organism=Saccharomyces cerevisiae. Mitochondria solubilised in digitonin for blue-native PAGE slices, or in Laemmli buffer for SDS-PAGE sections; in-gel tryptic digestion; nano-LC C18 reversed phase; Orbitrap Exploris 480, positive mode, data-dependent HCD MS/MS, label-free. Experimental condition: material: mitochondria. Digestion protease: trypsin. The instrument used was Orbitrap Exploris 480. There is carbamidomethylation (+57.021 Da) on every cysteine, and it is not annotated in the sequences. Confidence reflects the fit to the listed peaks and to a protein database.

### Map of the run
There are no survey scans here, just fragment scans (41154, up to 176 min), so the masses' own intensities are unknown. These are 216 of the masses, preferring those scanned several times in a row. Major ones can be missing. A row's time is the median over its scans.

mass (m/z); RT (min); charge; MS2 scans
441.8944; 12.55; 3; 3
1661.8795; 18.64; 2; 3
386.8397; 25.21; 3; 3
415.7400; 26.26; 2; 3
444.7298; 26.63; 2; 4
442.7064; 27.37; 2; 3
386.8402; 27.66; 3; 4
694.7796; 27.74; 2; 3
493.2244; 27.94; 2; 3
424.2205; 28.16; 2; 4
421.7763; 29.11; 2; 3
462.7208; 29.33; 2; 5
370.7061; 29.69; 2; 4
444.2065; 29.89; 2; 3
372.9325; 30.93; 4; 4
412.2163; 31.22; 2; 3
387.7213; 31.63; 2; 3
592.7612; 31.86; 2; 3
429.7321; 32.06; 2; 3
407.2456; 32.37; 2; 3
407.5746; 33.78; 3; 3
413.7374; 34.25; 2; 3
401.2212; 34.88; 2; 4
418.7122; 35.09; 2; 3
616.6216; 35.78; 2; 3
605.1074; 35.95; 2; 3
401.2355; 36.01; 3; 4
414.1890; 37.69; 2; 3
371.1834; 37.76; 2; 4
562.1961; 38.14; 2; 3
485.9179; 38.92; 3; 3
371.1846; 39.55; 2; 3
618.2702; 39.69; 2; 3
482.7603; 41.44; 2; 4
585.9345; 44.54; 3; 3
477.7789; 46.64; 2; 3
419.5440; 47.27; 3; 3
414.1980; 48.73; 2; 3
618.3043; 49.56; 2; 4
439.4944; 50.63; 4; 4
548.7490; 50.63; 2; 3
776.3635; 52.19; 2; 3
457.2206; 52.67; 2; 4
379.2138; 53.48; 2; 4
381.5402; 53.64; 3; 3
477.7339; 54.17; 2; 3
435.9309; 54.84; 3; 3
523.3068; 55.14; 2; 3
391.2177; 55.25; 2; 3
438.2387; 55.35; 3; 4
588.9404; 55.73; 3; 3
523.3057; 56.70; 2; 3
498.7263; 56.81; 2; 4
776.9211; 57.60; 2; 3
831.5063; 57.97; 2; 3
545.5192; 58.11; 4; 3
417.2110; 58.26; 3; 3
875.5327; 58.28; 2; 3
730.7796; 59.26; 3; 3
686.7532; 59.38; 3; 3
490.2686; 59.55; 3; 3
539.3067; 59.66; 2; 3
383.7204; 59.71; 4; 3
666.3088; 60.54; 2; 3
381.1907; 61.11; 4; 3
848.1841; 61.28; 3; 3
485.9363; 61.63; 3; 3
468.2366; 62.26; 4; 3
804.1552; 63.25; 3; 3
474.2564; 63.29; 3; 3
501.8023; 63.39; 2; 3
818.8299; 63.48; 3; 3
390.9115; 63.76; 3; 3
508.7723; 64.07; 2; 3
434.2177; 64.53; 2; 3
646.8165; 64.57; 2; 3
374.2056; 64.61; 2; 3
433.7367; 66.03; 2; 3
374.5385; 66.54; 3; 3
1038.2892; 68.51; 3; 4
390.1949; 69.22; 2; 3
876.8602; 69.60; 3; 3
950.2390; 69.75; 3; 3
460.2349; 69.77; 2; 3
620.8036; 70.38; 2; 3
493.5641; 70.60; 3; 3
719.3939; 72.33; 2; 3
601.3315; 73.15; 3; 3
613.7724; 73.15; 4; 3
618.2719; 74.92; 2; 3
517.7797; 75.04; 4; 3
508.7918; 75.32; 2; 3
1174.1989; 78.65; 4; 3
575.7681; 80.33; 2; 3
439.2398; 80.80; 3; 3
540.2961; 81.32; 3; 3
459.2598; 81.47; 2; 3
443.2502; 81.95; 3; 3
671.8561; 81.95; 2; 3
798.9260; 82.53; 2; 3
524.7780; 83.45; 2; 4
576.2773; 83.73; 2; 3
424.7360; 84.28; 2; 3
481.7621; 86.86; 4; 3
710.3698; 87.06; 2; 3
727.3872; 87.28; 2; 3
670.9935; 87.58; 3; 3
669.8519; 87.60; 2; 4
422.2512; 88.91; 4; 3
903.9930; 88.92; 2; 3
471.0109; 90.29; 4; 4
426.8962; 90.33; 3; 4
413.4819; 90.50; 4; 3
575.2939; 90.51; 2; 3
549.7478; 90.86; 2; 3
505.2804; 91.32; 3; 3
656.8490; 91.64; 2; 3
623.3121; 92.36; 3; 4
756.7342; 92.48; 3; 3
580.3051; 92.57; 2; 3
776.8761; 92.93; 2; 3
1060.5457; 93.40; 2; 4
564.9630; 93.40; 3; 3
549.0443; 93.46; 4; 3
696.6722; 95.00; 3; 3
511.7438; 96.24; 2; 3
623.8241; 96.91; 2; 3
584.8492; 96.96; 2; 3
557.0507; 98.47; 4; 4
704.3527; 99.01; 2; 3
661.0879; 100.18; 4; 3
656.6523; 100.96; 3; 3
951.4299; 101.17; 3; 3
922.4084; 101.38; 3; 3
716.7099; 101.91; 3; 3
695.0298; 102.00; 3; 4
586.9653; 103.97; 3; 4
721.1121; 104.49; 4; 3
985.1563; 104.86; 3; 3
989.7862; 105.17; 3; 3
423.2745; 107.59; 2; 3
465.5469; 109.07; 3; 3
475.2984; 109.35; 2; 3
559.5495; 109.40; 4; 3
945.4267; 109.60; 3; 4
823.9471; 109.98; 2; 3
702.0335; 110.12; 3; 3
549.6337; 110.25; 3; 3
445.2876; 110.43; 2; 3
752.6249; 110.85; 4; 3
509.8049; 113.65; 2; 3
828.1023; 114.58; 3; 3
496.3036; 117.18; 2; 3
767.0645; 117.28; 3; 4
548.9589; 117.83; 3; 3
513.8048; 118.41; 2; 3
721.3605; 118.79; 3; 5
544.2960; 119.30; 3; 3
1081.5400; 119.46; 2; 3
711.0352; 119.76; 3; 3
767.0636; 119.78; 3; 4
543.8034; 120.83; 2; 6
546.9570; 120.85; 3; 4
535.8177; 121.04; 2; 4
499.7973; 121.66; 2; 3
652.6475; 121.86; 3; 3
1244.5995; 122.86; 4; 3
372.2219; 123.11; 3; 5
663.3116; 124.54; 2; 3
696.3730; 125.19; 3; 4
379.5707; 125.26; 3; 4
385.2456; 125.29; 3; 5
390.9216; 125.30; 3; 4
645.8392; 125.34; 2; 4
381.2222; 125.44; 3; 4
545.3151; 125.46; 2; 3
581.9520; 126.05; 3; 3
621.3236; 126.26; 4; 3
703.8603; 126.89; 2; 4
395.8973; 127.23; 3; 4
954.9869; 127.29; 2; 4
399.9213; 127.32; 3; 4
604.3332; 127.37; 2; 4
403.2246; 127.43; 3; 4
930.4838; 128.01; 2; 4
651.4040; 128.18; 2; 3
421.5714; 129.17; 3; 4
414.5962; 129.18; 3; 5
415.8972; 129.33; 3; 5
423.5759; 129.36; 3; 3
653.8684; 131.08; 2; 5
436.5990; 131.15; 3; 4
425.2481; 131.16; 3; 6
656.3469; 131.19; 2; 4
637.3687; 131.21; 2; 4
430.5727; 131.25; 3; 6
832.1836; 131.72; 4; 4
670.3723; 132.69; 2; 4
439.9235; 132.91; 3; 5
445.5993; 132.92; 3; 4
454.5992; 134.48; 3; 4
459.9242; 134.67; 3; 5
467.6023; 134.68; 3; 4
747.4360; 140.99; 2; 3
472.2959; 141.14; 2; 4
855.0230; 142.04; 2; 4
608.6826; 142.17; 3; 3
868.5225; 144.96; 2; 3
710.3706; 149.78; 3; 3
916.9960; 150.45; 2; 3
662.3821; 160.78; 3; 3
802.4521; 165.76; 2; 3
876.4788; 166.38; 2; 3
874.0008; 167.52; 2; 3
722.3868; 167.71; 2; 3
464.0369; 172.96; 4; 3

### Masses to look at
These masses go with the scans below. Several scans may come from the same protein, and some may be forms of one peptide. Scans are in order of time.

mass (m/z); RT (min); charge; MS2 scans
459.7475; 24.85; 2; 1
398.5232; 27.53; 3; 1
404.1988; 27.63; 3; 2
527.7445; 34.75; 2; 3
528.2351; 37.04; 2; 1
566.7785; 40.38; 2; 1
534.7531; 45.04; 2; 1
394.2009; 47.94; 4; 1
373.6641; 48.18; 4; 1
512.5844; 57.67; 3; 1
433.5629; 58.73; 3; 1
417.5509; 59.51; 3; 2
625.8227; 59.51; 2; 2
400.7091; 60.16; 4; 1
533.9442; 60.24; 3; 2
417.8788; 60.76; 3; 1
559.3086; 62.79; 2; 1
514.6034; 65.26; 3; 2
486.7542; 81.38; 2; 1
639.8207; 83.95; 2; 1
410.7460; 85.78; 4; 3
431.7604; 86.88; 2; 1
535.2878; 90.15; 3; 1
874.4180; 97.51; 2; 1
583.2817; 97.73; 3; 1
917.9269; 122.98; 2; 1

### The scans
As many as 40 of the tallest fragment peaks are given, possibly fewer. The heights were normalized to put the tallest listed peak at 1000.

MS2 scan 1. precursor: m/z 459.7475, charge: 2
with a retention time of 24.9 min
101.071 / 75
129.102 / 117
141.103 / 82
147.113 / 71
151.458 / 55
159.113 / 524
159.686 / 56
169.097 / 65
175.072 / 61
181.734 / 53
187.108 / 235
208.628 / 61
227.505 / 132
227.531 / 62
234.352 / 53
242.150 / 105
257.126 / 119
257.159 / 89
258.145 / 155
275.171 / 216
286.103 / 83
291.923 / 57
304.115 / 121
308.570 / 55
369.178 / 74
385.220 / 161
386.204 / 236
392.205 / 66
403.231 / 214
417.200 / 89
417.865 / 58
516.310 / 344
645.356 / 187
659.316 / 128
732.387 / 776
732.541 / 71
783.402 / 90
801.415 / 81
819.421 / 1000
Assignment: VSSEIQQK (99%)
From: Mitochondrial escape protein 2 (YME2, P32843)
Peaks accounted for: y1 +K = 147.113, y2 +Q = 275.171, y3 +Q = 403.231, y4 +I = 516.310, y5 +E = 645.356, y6 +S = 732.387, y7 +S = 819.421, b2 +VS = 187.108, y1-H2O = 129.102, y2-H2O = 257.159, y2-NH3 = 258.145, y3-H2O = 385.220, y3-NH3 = 386.204, y7-H2O = 801.415, b2-H2O = 169.097, a2 = 159.113, int. SS = 175.072, int. IQ = 242.150, int. QQ = 257.126, int. SSE-H2O = 286.103, int. SSE = 304.115, int. SSEI = 417.200, Imm-Q = 101.071

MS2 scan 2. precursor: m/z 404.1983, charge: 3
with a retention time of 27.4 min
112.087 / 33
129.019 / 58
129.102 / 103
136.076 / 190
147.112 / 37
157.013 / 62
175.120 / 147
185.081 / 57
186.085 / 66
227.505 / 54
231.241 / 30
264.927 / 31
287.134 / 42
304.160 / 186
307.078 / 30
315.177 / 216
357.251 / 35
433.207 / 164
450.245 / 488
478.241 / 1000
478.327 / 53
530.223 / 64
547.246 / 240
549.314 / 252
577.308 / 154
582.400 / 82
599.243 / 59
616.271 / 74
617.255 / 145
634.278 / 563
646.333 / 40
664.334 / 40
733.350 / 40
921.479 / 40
Assignment: RTGYVSNEER (99%)
From: Respiratory supercomplex factor 2, mitochondrial (RCF2, P53721)
Peaks accounted for: y1 +R = 175.120, y2 +E = 304.160, y3 +E = 433.207, y4 +N = 547.246, y5 +S = 634.278, y6 +V = 733.350, b3 +RTG = 315.177, b4 +Y = 478.241, b5 +V = 577.308, b6 +S = 664.334, y2-NH3 = 287.134, y4-NH3 = 530.223, y5-H2O = 616.271, y5-NH3 = 617.255, b6-H2O = 646.333, a4 = 450.245, a5 = 549.314, Imm-R-NH3 = 112.087, Imm-Y = 136.076

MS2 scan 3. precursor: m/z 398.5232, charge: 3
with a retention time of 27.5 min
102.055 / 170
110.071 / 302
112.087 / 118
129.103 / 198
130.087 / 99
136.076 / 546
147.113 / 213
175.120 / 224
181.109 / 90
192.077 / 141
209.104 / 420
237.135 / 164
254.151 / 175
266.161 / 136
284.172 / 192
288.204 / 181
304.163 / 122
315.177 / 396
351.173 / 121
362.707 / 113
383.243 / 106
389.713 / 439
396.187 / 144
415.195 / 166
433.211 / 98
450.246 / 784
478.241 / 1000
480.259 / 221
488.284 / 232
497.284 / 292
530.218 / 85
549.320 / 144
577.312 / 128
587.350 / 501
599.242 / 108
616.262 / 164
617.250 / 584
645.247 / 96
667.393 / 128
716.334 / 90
Relative to scan 2, this peptide measures about 17.03 Da lighter. Shared peaks include that scan's b3, b4, b5, y1, y2 and y3. Moved by the same mass: that scan's y4 to 530.218, y5 to 617.250, y6 to 716.334.
Assignment: RTGYVSN(-nh3)EER (75%) or another sequence or form (25%)
From: Respiratory supercomplex factor 2, mitochondrial (RCF2, P53721), if the peptide is right
Peaks accounted for: y1 +R = 175.120, y2 +E = 304.163, y3 +E = 433.211, y4 +N(-nh3) = 530.218, y5 +S = 617.250, y6 +V = 716.334, b3 +RTG = 315.177, b4 +Y = 478.241, b5 +V = 577.312, y3-H2O = 415.195, y5-H2O = 599.242, a4 = 450.246, a5 = 549.320, Imm-E = 102.055, Imm-R-NH3 = 112.087, Imm-Y = 136.076

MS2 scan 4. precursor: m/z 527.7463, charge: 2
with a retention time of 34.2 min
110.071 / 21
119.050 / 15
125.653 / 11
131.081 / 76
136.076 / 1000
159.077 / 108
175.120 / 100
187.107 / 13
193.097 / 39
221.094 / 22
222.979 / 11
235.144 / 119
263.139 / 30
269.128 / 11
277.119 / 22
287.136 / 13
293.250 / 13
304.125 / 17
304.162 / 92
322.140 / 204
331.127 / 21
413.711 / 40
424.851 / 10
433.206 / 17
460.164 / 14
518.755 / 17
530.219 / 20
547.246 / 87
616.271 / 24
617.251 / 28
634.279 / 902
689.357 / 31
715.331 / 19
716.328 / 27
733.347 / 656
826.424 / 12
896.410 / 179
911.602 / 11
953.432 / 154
Against scan 2, this peptide measures about 156.10 Da lighter. Recurring here: scan 2's y1, y2, y3, y4, y5 and y6. Moved by the same mass: scan 2's b3 to 159.077 (b2 here), b4 to 322.140 (b3 here).
Assignment: TGYVSNEER (90%)
From: Respiratory supercomplex factor 2, mitochondrial (RCF2, P53721)
Peaks accounted for: y1 +R = 175.120, y2 +E = 304.162, y3 +E = 433.206, y4 +N = 547.246, y5 +S = 634.279, y6 +V = 733.347, y7 +Y = 896.410, y8 +G = 953.432, b2 +TG = 159.077, b3 +Y = 322.140, y2-NH3 = 287.136, y4-NH3 = 530.219, y5-H2O = 616.271, y5-NH3 = 617.251, y6-H2O = 715.331, a2 = 131.081, int. VS = 187.107, int. GY-CO = 193.097, int. GY = 221.094, int. YV-CO = 235.144, int. YV = 263.139, int. SNE = 331.127, int. SNEE = 460.164, Imm-Y = 136.076

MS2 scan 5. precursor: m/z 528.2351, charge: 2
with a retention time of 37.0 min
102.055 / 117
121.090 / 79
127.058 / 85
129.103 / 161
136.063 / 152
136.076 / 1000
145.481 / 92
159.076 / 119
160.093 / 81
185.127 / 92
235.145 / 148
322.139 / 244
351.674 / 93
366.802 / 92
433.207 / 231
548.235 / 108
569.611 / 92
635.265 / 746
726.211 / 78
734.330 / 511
Relative to scan 4, the neutral mass is about 0.98 Da heavier. Recurring here: scan 4's b2, b3 and y3. Moved by the same mass: scan 4's y4 to 548.235, y5 to 635.265, y6 to 734.330.
Assignment: TGYVSN(deam)EER (99%)
From: Respiratory supercomplex factor 2, mitochondrial (RCF2, P53721)
Peaks accounted for: y3 +EER = 433.207, y4 +N(deam) = 548.235, y5 +S = 635.265, y6 +V = 734.330, b2 +TG = 159.076, b3 +Y = 322.139, Imm-E = 102.055, Imm-Y = 136.076

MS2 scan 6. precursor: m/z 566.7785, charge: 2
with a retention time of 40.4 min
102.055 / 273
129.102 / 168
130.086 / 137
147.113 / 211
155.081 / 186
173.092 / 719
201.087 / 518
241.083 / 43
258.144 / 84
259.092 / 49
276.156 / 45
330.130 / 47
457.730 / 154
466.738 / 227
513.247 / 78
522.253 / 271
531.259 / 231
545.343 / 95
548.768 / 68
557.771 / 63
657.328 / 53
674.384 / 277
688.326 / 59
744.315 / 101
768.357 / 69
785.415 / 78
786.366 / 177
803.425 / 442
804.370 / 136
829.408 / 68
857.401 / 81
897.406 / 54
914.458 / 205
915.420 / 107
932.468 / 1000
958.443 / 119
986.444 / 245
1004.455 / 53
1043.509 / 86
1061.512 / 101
Assignment: AEEEERLEK (99%)
From: Respiratory supercomplex factor 2, mitochondrial (RCF2, P53721)
Peaks accounted for: y1 +K = 147.113, y2 +E = 276.156, y4 +RL = 545.343, y5 +E = 674.384, y6 +E = 803.425, y7 +E = 932.468, y7 2+ = 466.738, y8 +E = 1061.512, y8 2+ = 531.259, b2 +AE = 201.087, b3 +E = 330.130, b6 +EER = 744.315, b7 +L = 857.401, b8 +E = 986.444, y1-H2O = 129.102, y1-NH3 = 130.086, y2-H2O = 258.144, y6-H2O = 785.415, y7-H2O = 914.458, y7-H2O 2+ = 457.730, y8-H2O = 1043.509, y8-H2O 2+ = 522.253, a2 = 173.092, a7 = 829.408, a8 = 958.443, prec-H2O 2+ = 557.771, int. EE-H2O = 241.083, int. EE = 259.092, Imm-E = 102.055

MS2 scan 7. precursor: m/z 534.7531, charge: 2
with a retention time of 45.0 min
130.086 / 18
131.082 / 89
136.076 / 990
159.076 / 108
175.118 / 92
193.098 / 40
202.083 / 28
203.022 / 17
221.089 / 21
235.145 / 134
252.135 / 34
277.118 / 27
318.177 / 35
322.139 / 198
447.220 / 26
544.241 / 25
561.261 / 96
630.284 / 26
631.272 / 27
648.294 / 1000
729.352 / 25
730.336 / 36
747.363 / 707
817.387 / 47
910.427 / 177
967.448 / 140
Against scan 4, the neutral mass is about 14.01 Da heavier. Shared peaks include scan 4's b2, b3 and y1. Moved by the same mass: that scan's y2 to 318.177, y3 to 447.220, y4 to 561.261, y5 to 648.294, y6 to 747.363.
Assignment: TGYVSNEE(me)R (85%) or another sequence or form (15%)
From: Respiratory supercomplex factor 2, mitochondrial (RCF2, P53721)
Peaks accounted for: y1 +R = 175.118, y2 +E(me) = 318.177, y3 +E = 447.220, y4 +N = 561.261, y5 +S = 648.294, y6 +V = 747.363, y7 +Y = 910.427, y8 +G = 967.448, b2 +TG = 159.076, b3 +Y = 322.139, y4-NH3 = 544.241, y5-H2O = 630.284, y5-NH3 = 631.272, y6-H2O = 729.352, y6-NH3 = 730.336, a2 = 131.082, int. SN = 202.083, Imm-Y = 136.076

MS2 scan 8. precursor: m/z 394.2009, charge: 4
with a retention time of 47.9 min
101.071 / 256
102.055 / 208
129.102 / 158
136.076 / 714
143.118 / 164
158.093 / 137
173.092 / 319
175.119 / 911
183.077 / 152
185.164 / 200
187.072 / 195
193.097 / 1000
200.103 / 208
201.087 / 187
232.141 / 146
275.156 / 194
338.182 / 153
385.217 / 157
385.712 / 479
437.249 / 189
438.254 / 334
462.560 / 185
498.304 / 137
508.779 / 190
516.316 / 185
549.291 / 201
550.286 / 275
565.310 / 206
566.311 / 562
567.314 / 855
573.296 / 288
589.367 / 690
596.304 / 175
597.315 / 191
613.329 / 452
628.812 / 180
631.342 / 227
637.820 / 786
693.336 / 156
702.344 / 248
Assignment: VAEEEERLEKEGR (99%)
From: Respiratory supercomplex factor 2, mitochondrial (RCF2, P53721)
Peaks accounted for: y1 +R = 175.119, y2 +G = 232.141, y8 2+ = 508.779, y9 2+ +E = 573.296, y10 2+ +E = 637.820, y11 2+ +E = 702.344, y1-NH3 = 158.093, y10-H2O 2+ = 628.812, y11-H2O 2+ = 693.336, a2 = 143.118, Imm-E = 102.055

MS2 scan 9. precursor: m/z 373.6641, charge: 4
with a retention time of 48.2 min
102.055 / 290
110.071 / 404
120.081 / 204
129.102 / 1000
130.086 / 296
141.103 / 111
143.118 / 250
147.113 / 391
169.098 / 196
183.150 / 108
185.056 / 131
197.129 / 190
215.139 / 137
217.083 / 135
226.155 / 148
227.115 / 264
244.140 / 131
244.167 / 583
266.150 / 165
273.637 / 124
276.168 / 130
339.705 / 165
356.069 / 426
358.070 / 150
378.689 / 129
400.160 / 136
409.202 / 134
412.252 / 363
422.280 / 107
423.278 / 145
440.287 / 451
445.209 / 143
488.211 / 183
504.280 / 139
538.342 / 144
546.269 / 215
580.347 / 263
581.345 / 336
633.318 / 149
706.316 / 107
Assignment: SREDDDEVHFDK (99%)
From: ATP-dependent RNA helicase MSS116, mitochondrial (MSS116, P15424)
Peaks accounted for: y1 +K = 147.113, y3 +FD = 409.202, y4 +H = 546.269, y4 2+ = 273.637, y7 2+ +DEV = 445.209, b2 +SR = 244.140, b4 +ED = 488.211, y1-H2O = 129.102, y1-NH3 = 130.086, y6-H2O 2+ = 378.689, b2-NH3 = 227.115, int. HFD = 400.160, Imm-E = 102.055, Imm-H = 110.071, Imm-F = 120.081

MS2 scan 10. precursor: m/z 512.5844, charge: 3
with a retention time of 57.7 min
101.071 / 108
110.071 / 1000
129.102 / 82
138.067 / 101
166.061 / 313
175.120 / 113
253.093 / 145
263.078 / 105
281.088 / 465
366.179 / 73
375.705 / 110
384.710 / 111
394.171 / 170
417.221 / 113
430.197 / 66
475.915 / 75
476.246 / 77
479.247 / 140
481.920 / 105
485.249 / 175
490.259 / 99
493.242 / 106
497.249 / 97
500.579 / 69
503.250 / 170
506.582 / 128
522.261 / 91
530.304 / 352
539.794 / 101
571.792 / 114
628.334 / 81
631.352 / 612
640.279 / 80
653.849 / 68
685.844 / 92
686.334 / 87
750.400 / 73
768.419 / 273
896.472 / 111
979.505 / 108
Assignment: (fo)-HDLVM(ox)QHTLQNR (85%) or another sequence or form (15%)
From: Mitochondrial escape protein 2 (YME2, P32843)
Peaks accounted for: y1 +R = 175.120, y3 +QN = 417.221, y4 +L = 530.304, y5 +T = 631.352, y6 +H = 768.419, y6 2+ = 384.710, y7 +Q = 896.472, y8 2+ +M(ox) = 522.261, y9 2+ +V = 571.792, y10 2+ +L = 628.334, y11 2+ +D = 685.844, b1 +(fo)-H = 166.061, b2 +D = 281.088, b3 +L = 394.171, b4 +V = 493.242, b5 +M(ox) = 640.279, y6-H2O = 750.400, y6-H2O 2+ = 375.705, y8-CH4SO = 979.505, y8-CH4SO 2+ = 490.259, y9-CH4SO 2+ = 539.794, y11-CH4SO 2+ = 653.849, b2-H2O = 263.078, a1 = 138.067, a2 = 253.093, a3 = 366.179, prec-H2O 3+ = 506.582, Imm-Q = 101.071, Imm-H = 110.071

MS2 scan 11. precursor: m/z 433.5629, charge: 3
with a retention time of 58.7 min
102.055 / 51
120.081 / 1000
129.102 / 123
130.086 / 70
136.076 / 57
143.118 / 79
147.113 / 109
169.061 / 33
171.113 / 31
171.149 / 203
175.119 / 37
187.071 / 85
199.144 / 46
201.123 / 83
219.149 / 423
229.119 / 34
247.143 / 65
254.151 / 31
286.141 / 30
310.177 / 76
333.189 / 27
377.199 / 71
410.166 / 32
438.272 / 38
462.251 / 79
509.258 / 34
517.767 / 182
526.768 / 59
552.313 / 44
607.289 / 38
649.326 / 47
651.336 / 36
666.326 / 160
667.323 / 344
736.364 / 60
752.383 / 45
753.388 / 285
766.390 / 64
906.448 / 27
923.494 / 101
Assignment: FVEGLSNNKYK (99%)
From: Respiratory supercomplex factor 2, mitochondrial (RCF2, P53721)
Peaks accounted for: y1 +K = 147.113, y2 +Y = 310.177, y3 +K = 438.272, y4 +N = 552.313, y6 +SN = 753.388, y6 2+ = 377.199, y8 +GL = 923.494, y8 2+ = 462.251, y9 2+ +E = 526.768, b2 +FV = 247.143, y1-H2O = 129.102, y1-NH3 = 130.086, y5-NH3 = 649.326, y6-NH3 = 736.364, y9-H2O 2+ = 517.767, a2 = 219.149, int. GL-CO = 143.118, int. EG-H2O = 169.061, int. GL = 171.113, int. EG = 187.071, int. LS = 201.123, int. VE = 229.119, int. VEG = 286.141, Imm-E = 102.055, Imm-F = 120.081, Imm-Y = 136.076

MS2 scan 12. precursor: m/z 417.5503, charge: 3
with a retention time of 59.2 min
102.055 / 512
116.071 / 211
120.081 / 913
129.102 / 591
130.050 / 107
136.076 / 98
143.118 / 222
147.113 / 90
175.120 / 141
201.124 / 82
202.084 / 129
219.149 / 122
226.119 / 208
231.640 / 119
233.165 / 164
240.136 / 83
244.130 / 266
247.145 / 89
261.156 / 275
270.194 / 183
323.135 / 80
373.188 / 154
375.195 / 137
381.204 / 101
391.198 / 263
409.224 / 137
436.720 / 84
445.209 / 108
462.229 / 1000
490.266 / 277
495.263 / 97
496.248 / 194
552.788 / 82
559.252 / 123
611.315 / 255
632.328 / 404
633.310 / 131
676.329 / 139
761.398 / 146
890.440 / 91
Assignment: DKFVEGLSNNK (99%)
From: Respiratory supercomplex factor 2, mitochondrial (RCF2, P53721)
Peaks accounted for: y1 +K = 147.113, y2 +N = 261.156, y3 +N = 375.195, y4 +S = 462.229, y6 +GL = 632.328, b2 +DK = 244.130, b3 +F = 391.198, b4 +V = 490.266, b6 +EG = 676.329, y1-H2O = 129.102, y4-NH3 = 445.209, y9-H2O 2+ = 495.263, b2-H2O = 226.119, b3-H2O = 373.188, int. LS = 201.124, int. SN = 202.084, int. FV-CO = 219.149, int. FV = 247.145, Imm-E = 102.055, Imm-F = 120.081

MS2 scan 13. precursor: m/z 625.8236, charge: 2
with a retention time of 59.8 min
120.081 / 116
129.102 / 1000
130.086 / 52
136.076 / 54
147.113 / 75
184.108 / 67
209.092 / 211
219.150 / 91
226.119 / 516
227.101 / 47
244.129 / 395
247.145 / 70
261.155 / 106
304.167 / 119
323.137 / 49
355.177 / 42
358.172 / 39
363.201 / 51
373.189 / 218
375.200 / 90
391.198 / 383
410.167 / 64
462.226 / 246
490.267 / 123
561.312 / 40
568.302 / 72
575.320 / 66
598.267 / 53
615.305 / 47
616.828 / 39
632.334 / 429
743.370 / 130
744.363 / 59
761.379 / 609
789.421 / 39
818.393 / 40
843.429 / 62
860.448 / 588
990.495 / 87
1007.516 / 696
The same neutral mass as scan 12, in a different charge state. The peaks in common include that scan's b2, b3, b4, y1, y2, y3, y4 and y6.
Assignment: DKFVEGLSNNK (99%)
From: Respiratory supercomplex factor 2, mitochondrial (RCF2, P53721)
Peaks accounted for: y1 +K = 147.113, y2 +N = 261.155, y3 +N = 375.200, y4 +S = 462.226, y5 +L = 575.320, y6 +G = 632.334, y7 +E = 761.379, y8 +V = 860.448, y9 +F = 1007.516, y10 2+ +K = 568.302, b2 +DK = 244.129, b3 +F = 391.198, b4 +V = 490.267, b7 +EGL = 789.421, b9 +SN = 990.495, y1-H2O = 129.102, y1-NH3 = 130.086, y3-NH3 = 358.172, y6-NH3 = 615.305, y7-H2O = 743.370, y7-NH3 = 744.363, y8-NH3 = 843.429, b2-H2O = 226.119, b2-NH3 = 227.101, b3-H2O = 373.189, a3 = 363.201, prec-H2O 2+ = 616.828, int. FV-CO = 219.150, int. FV = 247.145, Imm-F = 120.081

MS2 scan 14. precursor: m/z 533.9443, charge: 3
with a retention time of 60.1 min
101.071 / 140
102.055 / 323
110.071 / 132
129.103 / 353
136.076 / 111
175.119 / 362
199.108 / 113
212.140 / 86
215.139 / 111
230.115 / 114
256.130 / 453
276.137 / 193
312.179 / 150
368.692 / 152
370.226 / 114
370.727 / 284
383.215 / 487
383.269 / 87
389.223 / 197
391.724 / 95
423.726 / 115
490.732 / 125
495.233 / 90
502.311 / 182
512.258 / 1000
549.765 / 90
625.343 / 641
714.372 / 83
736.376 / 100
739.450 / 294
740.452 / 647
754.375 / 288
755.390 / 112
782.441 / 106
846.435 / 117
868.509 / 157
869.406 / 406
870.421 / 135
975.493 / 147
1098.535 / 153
Assignment: M(ox)KILTQDEIEAHR (99%)
From: Respiratory supercomplex factor 2, mitochondrial (RCF2, P53721)
Peaks accounted for: y1 +R = 175.119, y2 +H = 312.179, y3 +A = 383.215, y4 +E = 512.258, y5 +I = 625.343, y6 +E = 754.375, y7 +D = 869.406, y9 +TQ = 1098.535, y9 2+ = 549.765, b2 +M(ox)K = 276.137, b3 +I = 389.223, b4 +L = 502.311, b7 +TQD = 846.435, b7 2+ = 423.726, b8 +E = 975.493, y4-NH3 = 495.233, y6-H2O = 736.376, y6-H2O 2+ = 368.692, y8-NH3 2+ = 490.732, b2-CH4SO = 212.140, b6-NH3 = 714.372, b7-CH4SO = 782.441, int. LT = 215.139, int. TQ = 230.115, Imm-Q = 101.071, Imm-E = 102.055, Imm-H = 110.071

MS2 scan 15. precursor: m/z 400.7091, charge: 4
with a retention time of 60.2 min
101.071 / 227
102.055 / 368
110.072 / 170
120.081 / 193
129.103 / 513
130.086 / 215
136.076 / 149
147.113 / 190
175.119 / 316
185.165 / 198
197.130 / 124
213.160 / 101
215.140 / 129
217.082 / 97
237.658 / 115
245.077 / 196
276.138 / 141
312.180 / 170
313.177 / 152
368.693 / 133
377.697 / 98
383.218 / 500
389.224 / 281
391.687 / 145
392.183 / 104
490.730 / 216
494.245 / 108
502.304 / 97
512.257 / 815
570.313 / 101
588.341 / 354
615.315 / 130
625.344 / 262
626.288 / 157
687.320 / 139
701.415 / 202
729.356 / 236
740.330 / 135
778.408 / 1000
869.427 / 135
The same neutral mass as scan 14, at another charge and at about the same time. Shared peaks include that scan's b3, b4, y1, y2, y3, y4, y5 and y7.
Assignment: M(ox)KILTQDEIEAHR (99%)
From: Respiratory supercomplex factor 2, mitochondrial (RCF2, P53721)
Peaks accounted for: y1 +R = 175.119, y2 +H = 312.180, y3 +A = 383.218, y4 +E = 512.257, y5 +I = 625.344, y5 2+ = 313.177, y6 2+ +E = 377.697, y7 +D = 869.427, b2 +M(ox)K = 276.138, b3 +I = 389.224, b4 +L = 502.304, y4-H2O = 494.245, y6-H2O 2+ = 368.693, y8-NH3 2+ = 490.730, Imm-Q = 101.071, Imm-E = 102.055, Imm-H = 110.072

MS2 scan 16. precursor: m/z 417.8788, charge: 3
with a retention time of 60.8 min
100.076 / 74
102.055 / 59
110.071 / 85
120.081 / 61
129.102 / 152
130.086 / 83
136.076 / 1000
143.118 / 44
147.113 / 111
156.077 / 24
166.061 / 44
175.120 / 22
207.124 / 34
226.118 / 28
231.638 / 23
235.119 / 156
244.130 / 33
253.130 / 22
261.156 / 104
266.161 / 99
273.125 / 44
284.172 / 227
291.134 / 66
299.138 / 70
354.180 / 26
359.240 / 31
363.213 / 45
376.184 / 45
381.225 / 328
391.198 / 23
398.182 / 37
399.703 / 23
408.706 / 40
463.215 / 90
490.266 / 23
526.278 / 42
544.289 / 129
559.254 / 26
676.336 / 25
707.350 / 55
Compared with scan 13, the neutral mass is about 0.98 Da heavier. Shared peaks include scan 13's b2, b3, b4, y1 and y2. Moved by the same mass: scan 13's y3 to 376.184, y4 to 463.215.
Assignment: DKFVEGLSN(deam)NK (95%) or DKFVEGLSNN(deam)K (5%)
From: Respiratory supercomplex factor 2, mitochondrial (RCF2, P53721)
Fragments explained for the leading candidate: y1 +K = 147.113, y2 +N = 261.156, y3 +N(deam) = 376.184, y4 +S = 463.215, b2 +DK = 244.130, b3 +F = 391.198, b4 +V = 490.266, b6 +EG = 676.336, y1-H2O = 129.102, y1-NH3 = 130.086, b2-H2O = 226.118, Imm-E = 102.055, Imm-F = 120.081

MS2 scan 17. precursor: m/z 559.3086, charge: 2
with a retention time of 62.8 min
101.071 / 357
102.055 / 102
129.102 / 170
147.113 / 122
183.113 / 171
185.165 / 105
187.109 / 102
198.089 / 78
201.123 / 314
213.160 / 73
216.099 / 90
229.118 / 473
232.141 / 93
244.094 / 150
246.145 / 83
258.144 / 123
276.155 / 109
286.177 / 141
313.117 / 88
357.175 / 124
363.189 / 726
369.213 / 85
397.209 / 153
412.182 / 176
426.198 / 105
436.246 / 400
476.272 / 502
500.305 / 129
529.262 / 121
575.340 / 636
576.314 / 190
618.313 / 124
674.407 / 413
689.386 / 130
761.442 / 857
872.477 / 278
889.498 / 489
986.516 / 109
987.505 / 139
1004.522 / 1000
Assignment: IDQSVVISEK (99%)
From: ATP-dependent RNA helicase MSS116, mitochondrial (MSS116, P15424)
Peaks accounted for: y1 +K = 147.113, y2 +E = 276.155, y3 +S = 363.189, y4 +I = 476.272, y5 +V = 575.340, y6 +V = 674.407, y7 +S = 761.442, y8 +Q = 889.498, y9 +D = 1004.522, b2 +ID = 229.118, b3 +Q = 357.175, y1-H2O = 129.102, y2-H2O = 258.144, y8-NH3 = 872.477, y8-H2O 2+ = 436.246, y9-H2O = 986.516, y9-NH3 = 987.505, b4-H2O = 426.198, a2 = 201.123, int. VI-CO = 185.165, int. SV = 187.109, int. QS-H2O = 198.089, int. VI = 213.160, int. QS = 216.099, int. DQ = 244.094, int. SVV = 286.177, Imm-Q = 101.071, Imm-E = 102.055

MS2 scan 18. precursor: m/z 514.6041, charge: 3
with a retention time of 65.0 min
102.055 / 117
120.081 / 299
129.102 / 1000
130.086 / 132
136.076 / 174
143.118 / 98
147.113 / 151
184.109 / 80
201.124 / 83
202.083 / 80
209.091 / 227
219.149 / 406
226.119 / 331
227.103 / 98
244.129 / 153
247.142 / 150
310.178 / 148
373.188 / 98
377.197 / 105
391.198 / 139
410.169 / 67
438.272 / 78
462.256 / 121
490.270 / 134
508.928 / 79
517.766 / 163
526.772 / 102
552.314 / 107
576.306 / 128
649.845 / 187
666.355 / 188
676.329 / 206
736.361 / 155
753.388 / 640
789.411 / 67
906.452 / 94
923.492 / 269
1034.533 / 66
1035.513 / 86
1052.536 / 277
Relative to scan 11, the neutral mass is about 243.12 Da heavier. The peaks in common include that scan's y2, y3, y4, y6, y6 2+, y8, y8 2+ and y9 2+. Shifted by that mass: that scan's b2 to 490.270 (b4 here).
Assignment: DKFVEGLSNNKYK (99%)
From: Respiratory supercomplex factor 2, mitochondrial (RCF2, P53721)
Peaks accounted for: y1 +K = 147.113, y2 +Y = 310.178, y3 +K = 438.272, y4 +N = 552.314, y5 +N = 666.355, y6 +S = 753.388, y6 2+ = 377.197, y8 +GL = 923.492, y8 2+ = 462.256, y9 +E = 1052.536, y9 2+ = 526.772, y10 2+ +V = 576.306, y11 2+ +F = 649.845, b2 +DK = 244.129, b3 +F = 391.198, b4 +V = 490.270, b6 +EG = 676.329, b7 +L = 789.411, y1-H2O = 129.102, y1-NH3 = 130.086, y6-NH3 = 736.361, y9-H2O = 1034.533, y9-NH3 = 1035.513, y9-H2O 2+ = 517.766, b2-H2O = 226.119, b2-NH3 = 227.103, b3-H2O = 373.188, prec-NH3 3+ = 508.928, int. LS = 201.124, int. SN = 202.083, int. FV-CO = 219.149, int. FV = 247.142, Imm-E = 102.055, Imm-F = 120.081, Imm-Y = 136.076

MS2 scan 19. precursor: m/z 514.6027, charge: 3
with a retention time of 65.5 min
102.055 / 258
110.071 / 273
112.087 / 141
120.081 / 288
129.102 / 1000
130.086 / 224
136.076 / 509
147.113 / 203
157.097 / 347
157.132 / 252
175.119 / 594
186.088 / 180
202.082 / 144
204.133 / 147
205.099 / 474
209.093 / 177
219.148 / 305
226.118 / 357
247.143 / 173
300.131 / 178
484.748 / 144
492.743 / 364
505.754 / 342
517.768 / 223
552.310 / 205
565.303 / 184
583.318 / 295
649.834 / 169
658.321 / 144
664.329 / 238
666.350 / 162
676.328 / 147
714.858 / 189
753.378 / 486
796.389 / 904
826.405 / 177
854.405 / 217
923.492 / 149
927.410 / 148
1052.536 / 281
Same precursor as scan 18. Recurring here: scan 18's b6, y1, y4, y5, y6, y8, y9 and y11 2+.
Assignment: DKFVEGLSNNKYK (99%)
From: Respiratory supercomplex factor 2, mitochondrial (RCF2, P53721)
Peaks accounted for: y1 +K = 147.113, y4 +NKY = 552.310, y5 +N = 666.350, y6 +S = 753.378, y8 +GL = 923.492, y9 +E = 1052.536, y11 2+ +FV = 649.834, b6 = 676.328, y1-H2O = 129.102, y1-NH3 = 130.086, y9-H2O 2+ = 517.768, b2-H2O = 226.118, b6-H2O = 658.321, Imm-E = 102.055, Imm-F = 120.081, Imm-Y = 136.076

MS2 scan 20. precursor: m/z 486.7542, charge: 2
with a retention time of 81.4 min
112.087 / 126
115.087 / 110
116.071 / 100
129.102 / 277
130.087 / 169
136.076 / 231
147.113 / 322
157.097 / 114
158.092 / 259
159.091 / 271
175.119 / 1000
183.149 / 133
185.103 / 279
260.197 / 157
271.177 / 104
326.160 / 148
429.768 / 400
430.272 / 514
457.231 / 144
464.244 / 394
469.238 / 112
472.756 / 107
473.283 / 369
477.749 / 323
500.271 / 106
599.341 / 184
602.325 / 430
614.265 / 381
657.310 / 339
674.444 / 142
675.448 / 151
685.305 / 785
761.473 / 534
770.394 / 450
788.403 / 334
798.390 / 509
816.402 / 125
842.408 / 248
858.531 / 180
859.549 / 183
Assignment: (fo)-RWENALR (80%) or another sequence or form (20%)
From: Respiratory supercomplex factor 2, mitochondrial (RCF2, P53721), if the peptide is right
Peaks accounted for: y1 +R = 175.119, y4 +NAL = 473.283, y5 +E = 602.325, y6 +W = 788.403, b1 +(fo)-R = 185.103, b4 +WEN = 614.265, b5 +A = 685.305, b6 +L = 798.390, y1-NH3 = 158.092, y2-NH3 = 271.177, y6-H2O = 770.394, a5 = 657.310, prec-H2O 2+ = 477.749, Imm-R-NH3 = 112.087, Imm-W = 159.091

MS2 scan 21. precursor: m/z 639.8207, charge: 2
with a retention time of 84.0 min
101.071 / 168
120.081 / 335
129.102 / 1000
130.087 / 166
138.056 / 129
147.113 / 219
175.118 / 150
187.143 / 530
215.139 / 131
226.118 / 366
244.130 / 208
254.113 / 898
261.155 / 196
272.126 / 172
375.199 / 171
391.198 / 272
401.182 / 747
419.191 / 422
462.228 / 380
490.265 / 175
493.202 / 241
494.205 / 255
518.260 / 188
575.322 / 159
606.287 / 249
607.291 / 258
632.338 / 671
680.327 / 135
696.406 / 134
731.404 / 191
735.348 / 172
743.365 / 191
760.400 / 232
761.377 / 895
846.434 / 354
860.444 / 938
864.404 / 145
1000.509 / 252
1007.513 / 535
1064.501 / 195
Against scan 13, the neutral mass is about 27.99 Da heavier. Recurring here: that scan's y2, y3, y4, y5, y6, y7, y8 and y9. Shifted by that mass: scan 13's b2 to 272.126, b3 to 419.191, b4 to 518.260.
Assignment: (fo)-DKFVEGLSNNK (90%)
From: Respiratory supercomplex factor 2, mitochondrial (RCF2, P53721)
Peaks accounted for: y1 +K = 147.113, y2 +N = 261.155, y3 +N = 375.199, y4 +S = 462.228, y5 +L = 575.322, y6 +G = 632.338, y7 +E = 761.377, y8 +V = 860.444, y9 +F = 1007.513, b2 +(fo)-DK = 272.126, b3 +F = 419.191, b4 +V = 518.260, y1-H2O = 129.102, y1-NH3 = 130.087, y7-H2O = 743.365, b2-H2O = 254.113, b3-H2O = 401.182, a2 = 244.130, a3 = 391.198, a4 = 490.265, Imm-F = 120.081

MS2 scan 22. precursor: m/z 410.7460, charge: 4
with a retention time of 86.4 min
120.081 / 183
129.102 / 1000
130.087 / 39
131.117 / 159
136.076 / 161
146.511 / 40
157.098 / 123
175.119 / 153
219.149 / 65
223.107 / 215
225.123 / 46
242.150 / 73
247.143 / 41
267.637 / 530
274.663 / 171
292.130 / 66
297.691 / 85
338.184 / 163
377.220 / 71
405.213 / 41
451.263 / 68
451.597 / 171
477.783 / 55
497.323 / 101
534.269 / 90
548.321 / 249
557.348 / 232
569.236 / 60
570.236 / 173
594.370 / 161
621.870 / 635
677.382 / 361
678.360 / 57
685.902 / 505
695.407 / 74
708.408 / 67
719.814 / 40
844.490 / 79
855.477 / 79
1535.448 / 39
Assignment: GVLQEIRPAKPLYR (99%)
From: Mitochondrial escape protein 2 (YME2, P32843)
Peaks accounted for: y1 +R = 175.119, y2 +Y = 338.184, y3 +L = 451.263, y4 +P = 548.321, y4 2+ = 274.663, y9 2+ = 557.348, y10 2+ +E = 621.870, y11 2+ +Q = 685.902, b2 +GV = 157.098, y11-NH3 2+ = 677.382, a2 = 129.102, int. LQ = 242.150, Imm-Y = 136.076

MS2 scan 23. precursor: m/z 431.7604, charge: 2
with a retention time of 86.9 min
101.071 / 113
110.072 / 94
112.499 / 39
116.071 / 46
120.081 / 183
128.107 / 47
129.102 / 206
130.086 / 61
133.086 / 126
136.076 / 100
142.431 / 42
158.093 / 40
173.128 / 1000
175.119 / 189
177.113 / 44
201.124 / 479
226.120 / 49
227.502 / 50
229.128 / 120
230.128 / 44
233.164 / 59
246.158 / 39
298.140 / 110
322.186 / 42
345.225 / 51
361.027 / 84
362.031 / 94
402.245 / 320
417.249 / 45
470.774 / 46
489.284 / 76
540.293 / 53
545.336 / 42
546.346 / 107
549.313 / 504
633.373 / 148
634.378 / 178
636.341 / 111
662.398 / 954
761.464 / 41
Assignment: TVLFGVAR (99%)
From: Citrate synthase, mitochondrial (CIT1, P00890)
Peaks accounted for: y1 +R = 175.119, y2 +A = 246.158, y3 +V = 345.225, y4 +G = 402.245, y5 +F = 549.313, y6 +L = 662.398, y7 +V = 761.464, b2 +TV = 201.124, y1-NH3 = 158.093, y2-NH3 = 229.128, a2 = 173.128, int. VLFG = 417.249, Imm-F = 120.081

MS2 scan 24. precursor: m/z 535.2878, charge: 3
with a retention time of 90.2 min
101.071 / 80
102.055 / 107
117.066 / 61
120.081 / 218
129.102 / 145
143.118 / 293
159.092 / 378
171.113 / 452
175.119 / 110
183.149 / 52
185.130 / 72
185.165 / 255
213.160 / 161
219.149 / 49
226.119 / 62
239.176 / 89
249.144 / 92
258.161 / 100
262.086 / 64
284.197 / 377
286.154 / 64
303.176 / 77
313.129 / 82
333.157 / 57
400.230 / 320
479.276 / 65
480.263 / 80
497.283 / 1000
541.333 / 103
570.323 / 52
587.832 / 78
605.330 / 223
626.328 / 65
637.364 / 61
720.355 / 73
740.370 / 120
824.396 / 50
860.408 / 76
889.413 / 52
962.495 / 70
Assignment: GSWVIVNKDPIM(ox)TK (85%) or another sequence or form (15%)
From: Respiratory supercomplex factor 2, mitochondrial (RCF2, P53721)
Peaks accounted for: y5 = 605.330, y5 2+ = 303.176, y6 +D = 720.355, y8 +NK = 962.495, y10 2+ +IV = 587.832, y11 2+ +V = 637.364, y1-H2O = 129.102, y5-CH4SO = 541.333, b3-H2O = 313.129, a2 = 117.066, Imm-W = 159.092

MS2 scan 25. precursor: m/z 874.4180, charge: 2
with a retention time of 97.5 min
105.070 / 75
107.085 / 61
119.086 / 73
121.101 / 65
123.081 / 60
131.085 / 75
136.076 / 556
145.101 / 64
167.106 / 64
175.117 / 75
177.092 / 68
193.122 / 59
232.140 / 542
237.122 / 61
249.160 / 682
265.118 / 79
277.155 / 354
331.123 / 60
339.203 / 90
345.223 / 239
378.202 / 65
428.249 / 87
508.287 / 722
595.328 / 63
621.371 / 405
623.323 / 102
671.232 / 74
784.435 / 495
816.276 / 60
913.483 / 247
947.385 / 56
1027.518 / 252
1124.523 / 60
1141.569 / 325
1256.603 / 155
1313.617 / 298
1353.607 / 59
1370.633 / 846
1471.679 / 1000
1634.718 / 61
Assignment: IYTGGDNNEYIYIGR (99%)
From: Accumulation of dyads protein 2 (ADY2, P25613)
Peaks accounted for: y1 +R = 175.117, y2 +G = 232.140, y3 +I = 345.223, y4 +Y = 508.287, y5 +I = 621.371, y6 +Y = 784.435, y7 +E = 913.483, y8 +N = 1027.518, y9 +N = 1141.569, y10 +D = 1256.603, y11 +G = 1313.617, y12 +G = 1370.633, y13 +T = 1471.679, b2 +IY = 277.155, b3 +T = 378.202, y9-NH3 = 1124.523, y12-NH3 = 1353.607, b9-NH3 = 947.385, a2 = 249.160, int. YT-CO = 237.122, int. YT = 265.118, int. TGGD = 331.123, Imm-Y = 136.076

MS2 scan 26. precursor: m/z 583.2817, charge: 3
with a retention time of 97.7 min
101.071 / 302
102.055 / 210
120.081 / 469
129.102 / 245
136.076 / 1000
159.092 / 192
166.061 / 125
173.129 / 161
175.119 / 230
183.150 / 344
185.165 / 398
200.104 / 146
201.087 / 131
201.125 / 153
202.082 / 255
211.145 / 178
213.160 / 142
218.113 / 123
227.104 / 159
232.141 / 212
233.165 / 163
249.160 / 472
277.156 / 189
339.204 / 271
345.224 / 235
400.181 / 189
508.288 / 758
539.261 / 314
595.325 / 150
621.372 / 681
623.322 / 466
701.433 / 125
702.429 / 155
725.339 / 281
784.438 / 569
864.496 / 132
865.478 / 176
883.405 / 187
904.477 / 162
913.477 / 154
Same neutral mass as scan 25, at another charge and at about the same time. Shared peaks include that scan's b2, y1, y2, y3, y4, y5, y6 and y7.
Assignment: IYTGGDNNEYIYIGR (99%)
From: Accumulation of dyads protein 2 (ADY2, P25613)
Peaks accounted for: y1 +R = 175.119, y2 +G = 232.141, y3 +I = 345.224, y4 +Y = 508.288, y5 +I = 621.372, y6 +Y = 784.438, y7 +E = 913.477, b2 +IY = 277.156, a2 = 249.160, Imm-E = 102.055, Imm-Y = 136.076

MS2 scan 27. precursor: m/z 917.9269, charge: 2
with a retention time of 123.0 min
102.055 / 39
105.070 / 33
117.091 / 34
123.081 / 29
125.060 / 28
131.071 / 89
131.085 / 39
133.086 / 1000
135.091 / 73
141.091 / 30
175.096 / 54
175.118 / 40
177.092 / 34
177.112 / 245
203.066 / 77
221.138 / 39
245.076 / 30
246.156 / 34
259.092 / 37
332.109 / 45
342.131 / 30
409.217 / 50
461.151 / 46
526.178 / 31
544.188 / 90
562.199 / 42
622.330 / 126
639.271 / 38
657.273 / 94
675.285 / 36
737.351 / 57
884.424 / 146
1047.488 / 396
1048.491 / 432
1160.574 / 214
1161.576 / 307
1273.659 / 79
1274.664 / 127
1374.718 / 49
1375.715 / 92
Assignment: SDEETLIYFDNVYAR (99%)
From: Mitochondrial escape protein 2 (YME2, P32843)
Peaks accounted for: y1 +R = 175.118, y2 +A = 246.156, y3 +Y = 409.217, y5 +NV = 622.330, y6 +D = 737.351, y7 +F = 884.424, y8 +Y = 1047.488, y9 +I = 1160.574, y10 +L = 1273.659, b2 +SD = 203.066, b3 +E = 332.109, b4 +E = 461.151, b5 +T = 562.199, b6 +L = 675.285, b5-H2O = 544.188, b6-H2O = 657.273, Imm-E = 102.055, y8 isotope = 1048.491, y9 isotope = 1161.576

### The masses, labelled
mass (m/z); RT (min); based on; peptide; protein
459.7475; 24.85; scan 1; VSSEIQQK; YME2
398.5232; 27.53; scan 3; RTGYVSN(-nh3)EER (uncertain); RCF2, if the peptide is right
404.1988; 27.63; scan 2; RTGYVSNEER; RCF2
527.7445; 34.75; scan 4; TGYVSNEER; RCF2
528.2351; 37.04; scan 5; TGYVSN(deam)EER; RCF2
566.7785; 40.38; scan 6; AEEEERLEK; RCF2
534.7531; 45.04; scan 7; TGYVSNEE(me)R; RCF2
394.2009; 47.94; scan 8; VAEEEERLEKEGR; RCF2
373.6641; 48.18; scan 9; SREDDDEVHFDK; MSS116
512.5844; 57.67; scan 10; (fo)-HDLVM(ox)QHTLQNR; YME2
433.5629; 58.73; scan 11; FVEGLSNNKYK; RCF2
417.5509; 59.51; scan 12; DKFVEGLSNNK; RCF2
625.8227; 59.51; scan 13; DKFVEGLSNNK; RCF2
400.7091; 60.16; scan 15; M(ox)KILTQDEIEAHR; RCF2
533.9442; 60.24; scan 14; M(ox)KILTQDEIEAHR; RCF2
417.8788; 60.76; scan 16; DKFVEGLSN(deam)NK (site uncertain); RCF2
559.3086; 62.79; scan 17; IDQSVVISEK; MSS116
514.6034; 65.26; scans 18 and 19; DKFVEGLSNNKYK; RCF2
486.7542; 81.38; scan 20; (fo)-RWENALR (uncertain); RCF2, if the peptide is right
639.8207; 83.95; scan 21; (fo)-DKFVEGLSNNK; RCF2
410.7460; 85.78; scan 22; GVLQEIRPAKPLYR; YME2
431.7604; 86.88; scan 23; TVLFGVAR; CIT1
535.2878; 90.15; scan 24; GSWVIVNKDPIM(ox)TK; RCF2
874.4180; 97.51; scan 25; IYTGGDNNEYIYIGR; ADY2
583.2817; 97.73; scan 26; IYTGGDNNEYIYIGR; ADY2
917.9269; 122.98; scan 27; SDEETLIYFDNVYAR; YME2

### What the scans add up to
- Scans 1, 10, 22 and 27: 4 peptides of Mitochondrial escape protein 2 (YME2, P32843). These scans cover residues 45-52, 71-85, 394-405 and 756-769 of its 850 residues.
- Scans 2, 4, 5, 6, 7, 8, 11, 12, 13, 14, 15, 16, 18, 19, 21 and 24: 9 peptides of Respiratory supercomplex factor 2, mitochondrial (RCF2, P53721). These scans cover residues 1-13, 106-118, 130-143 and 194-216 of its 224 residues. Scans 3 and 20 may belong here too.
- Scans 9 and 17: 2 peptides of ATP-dependent RNA helicase MSS116, mitochondrial (MSS116, P15424). These scans cover residues 73-84 and 342-351 of its 664 residues.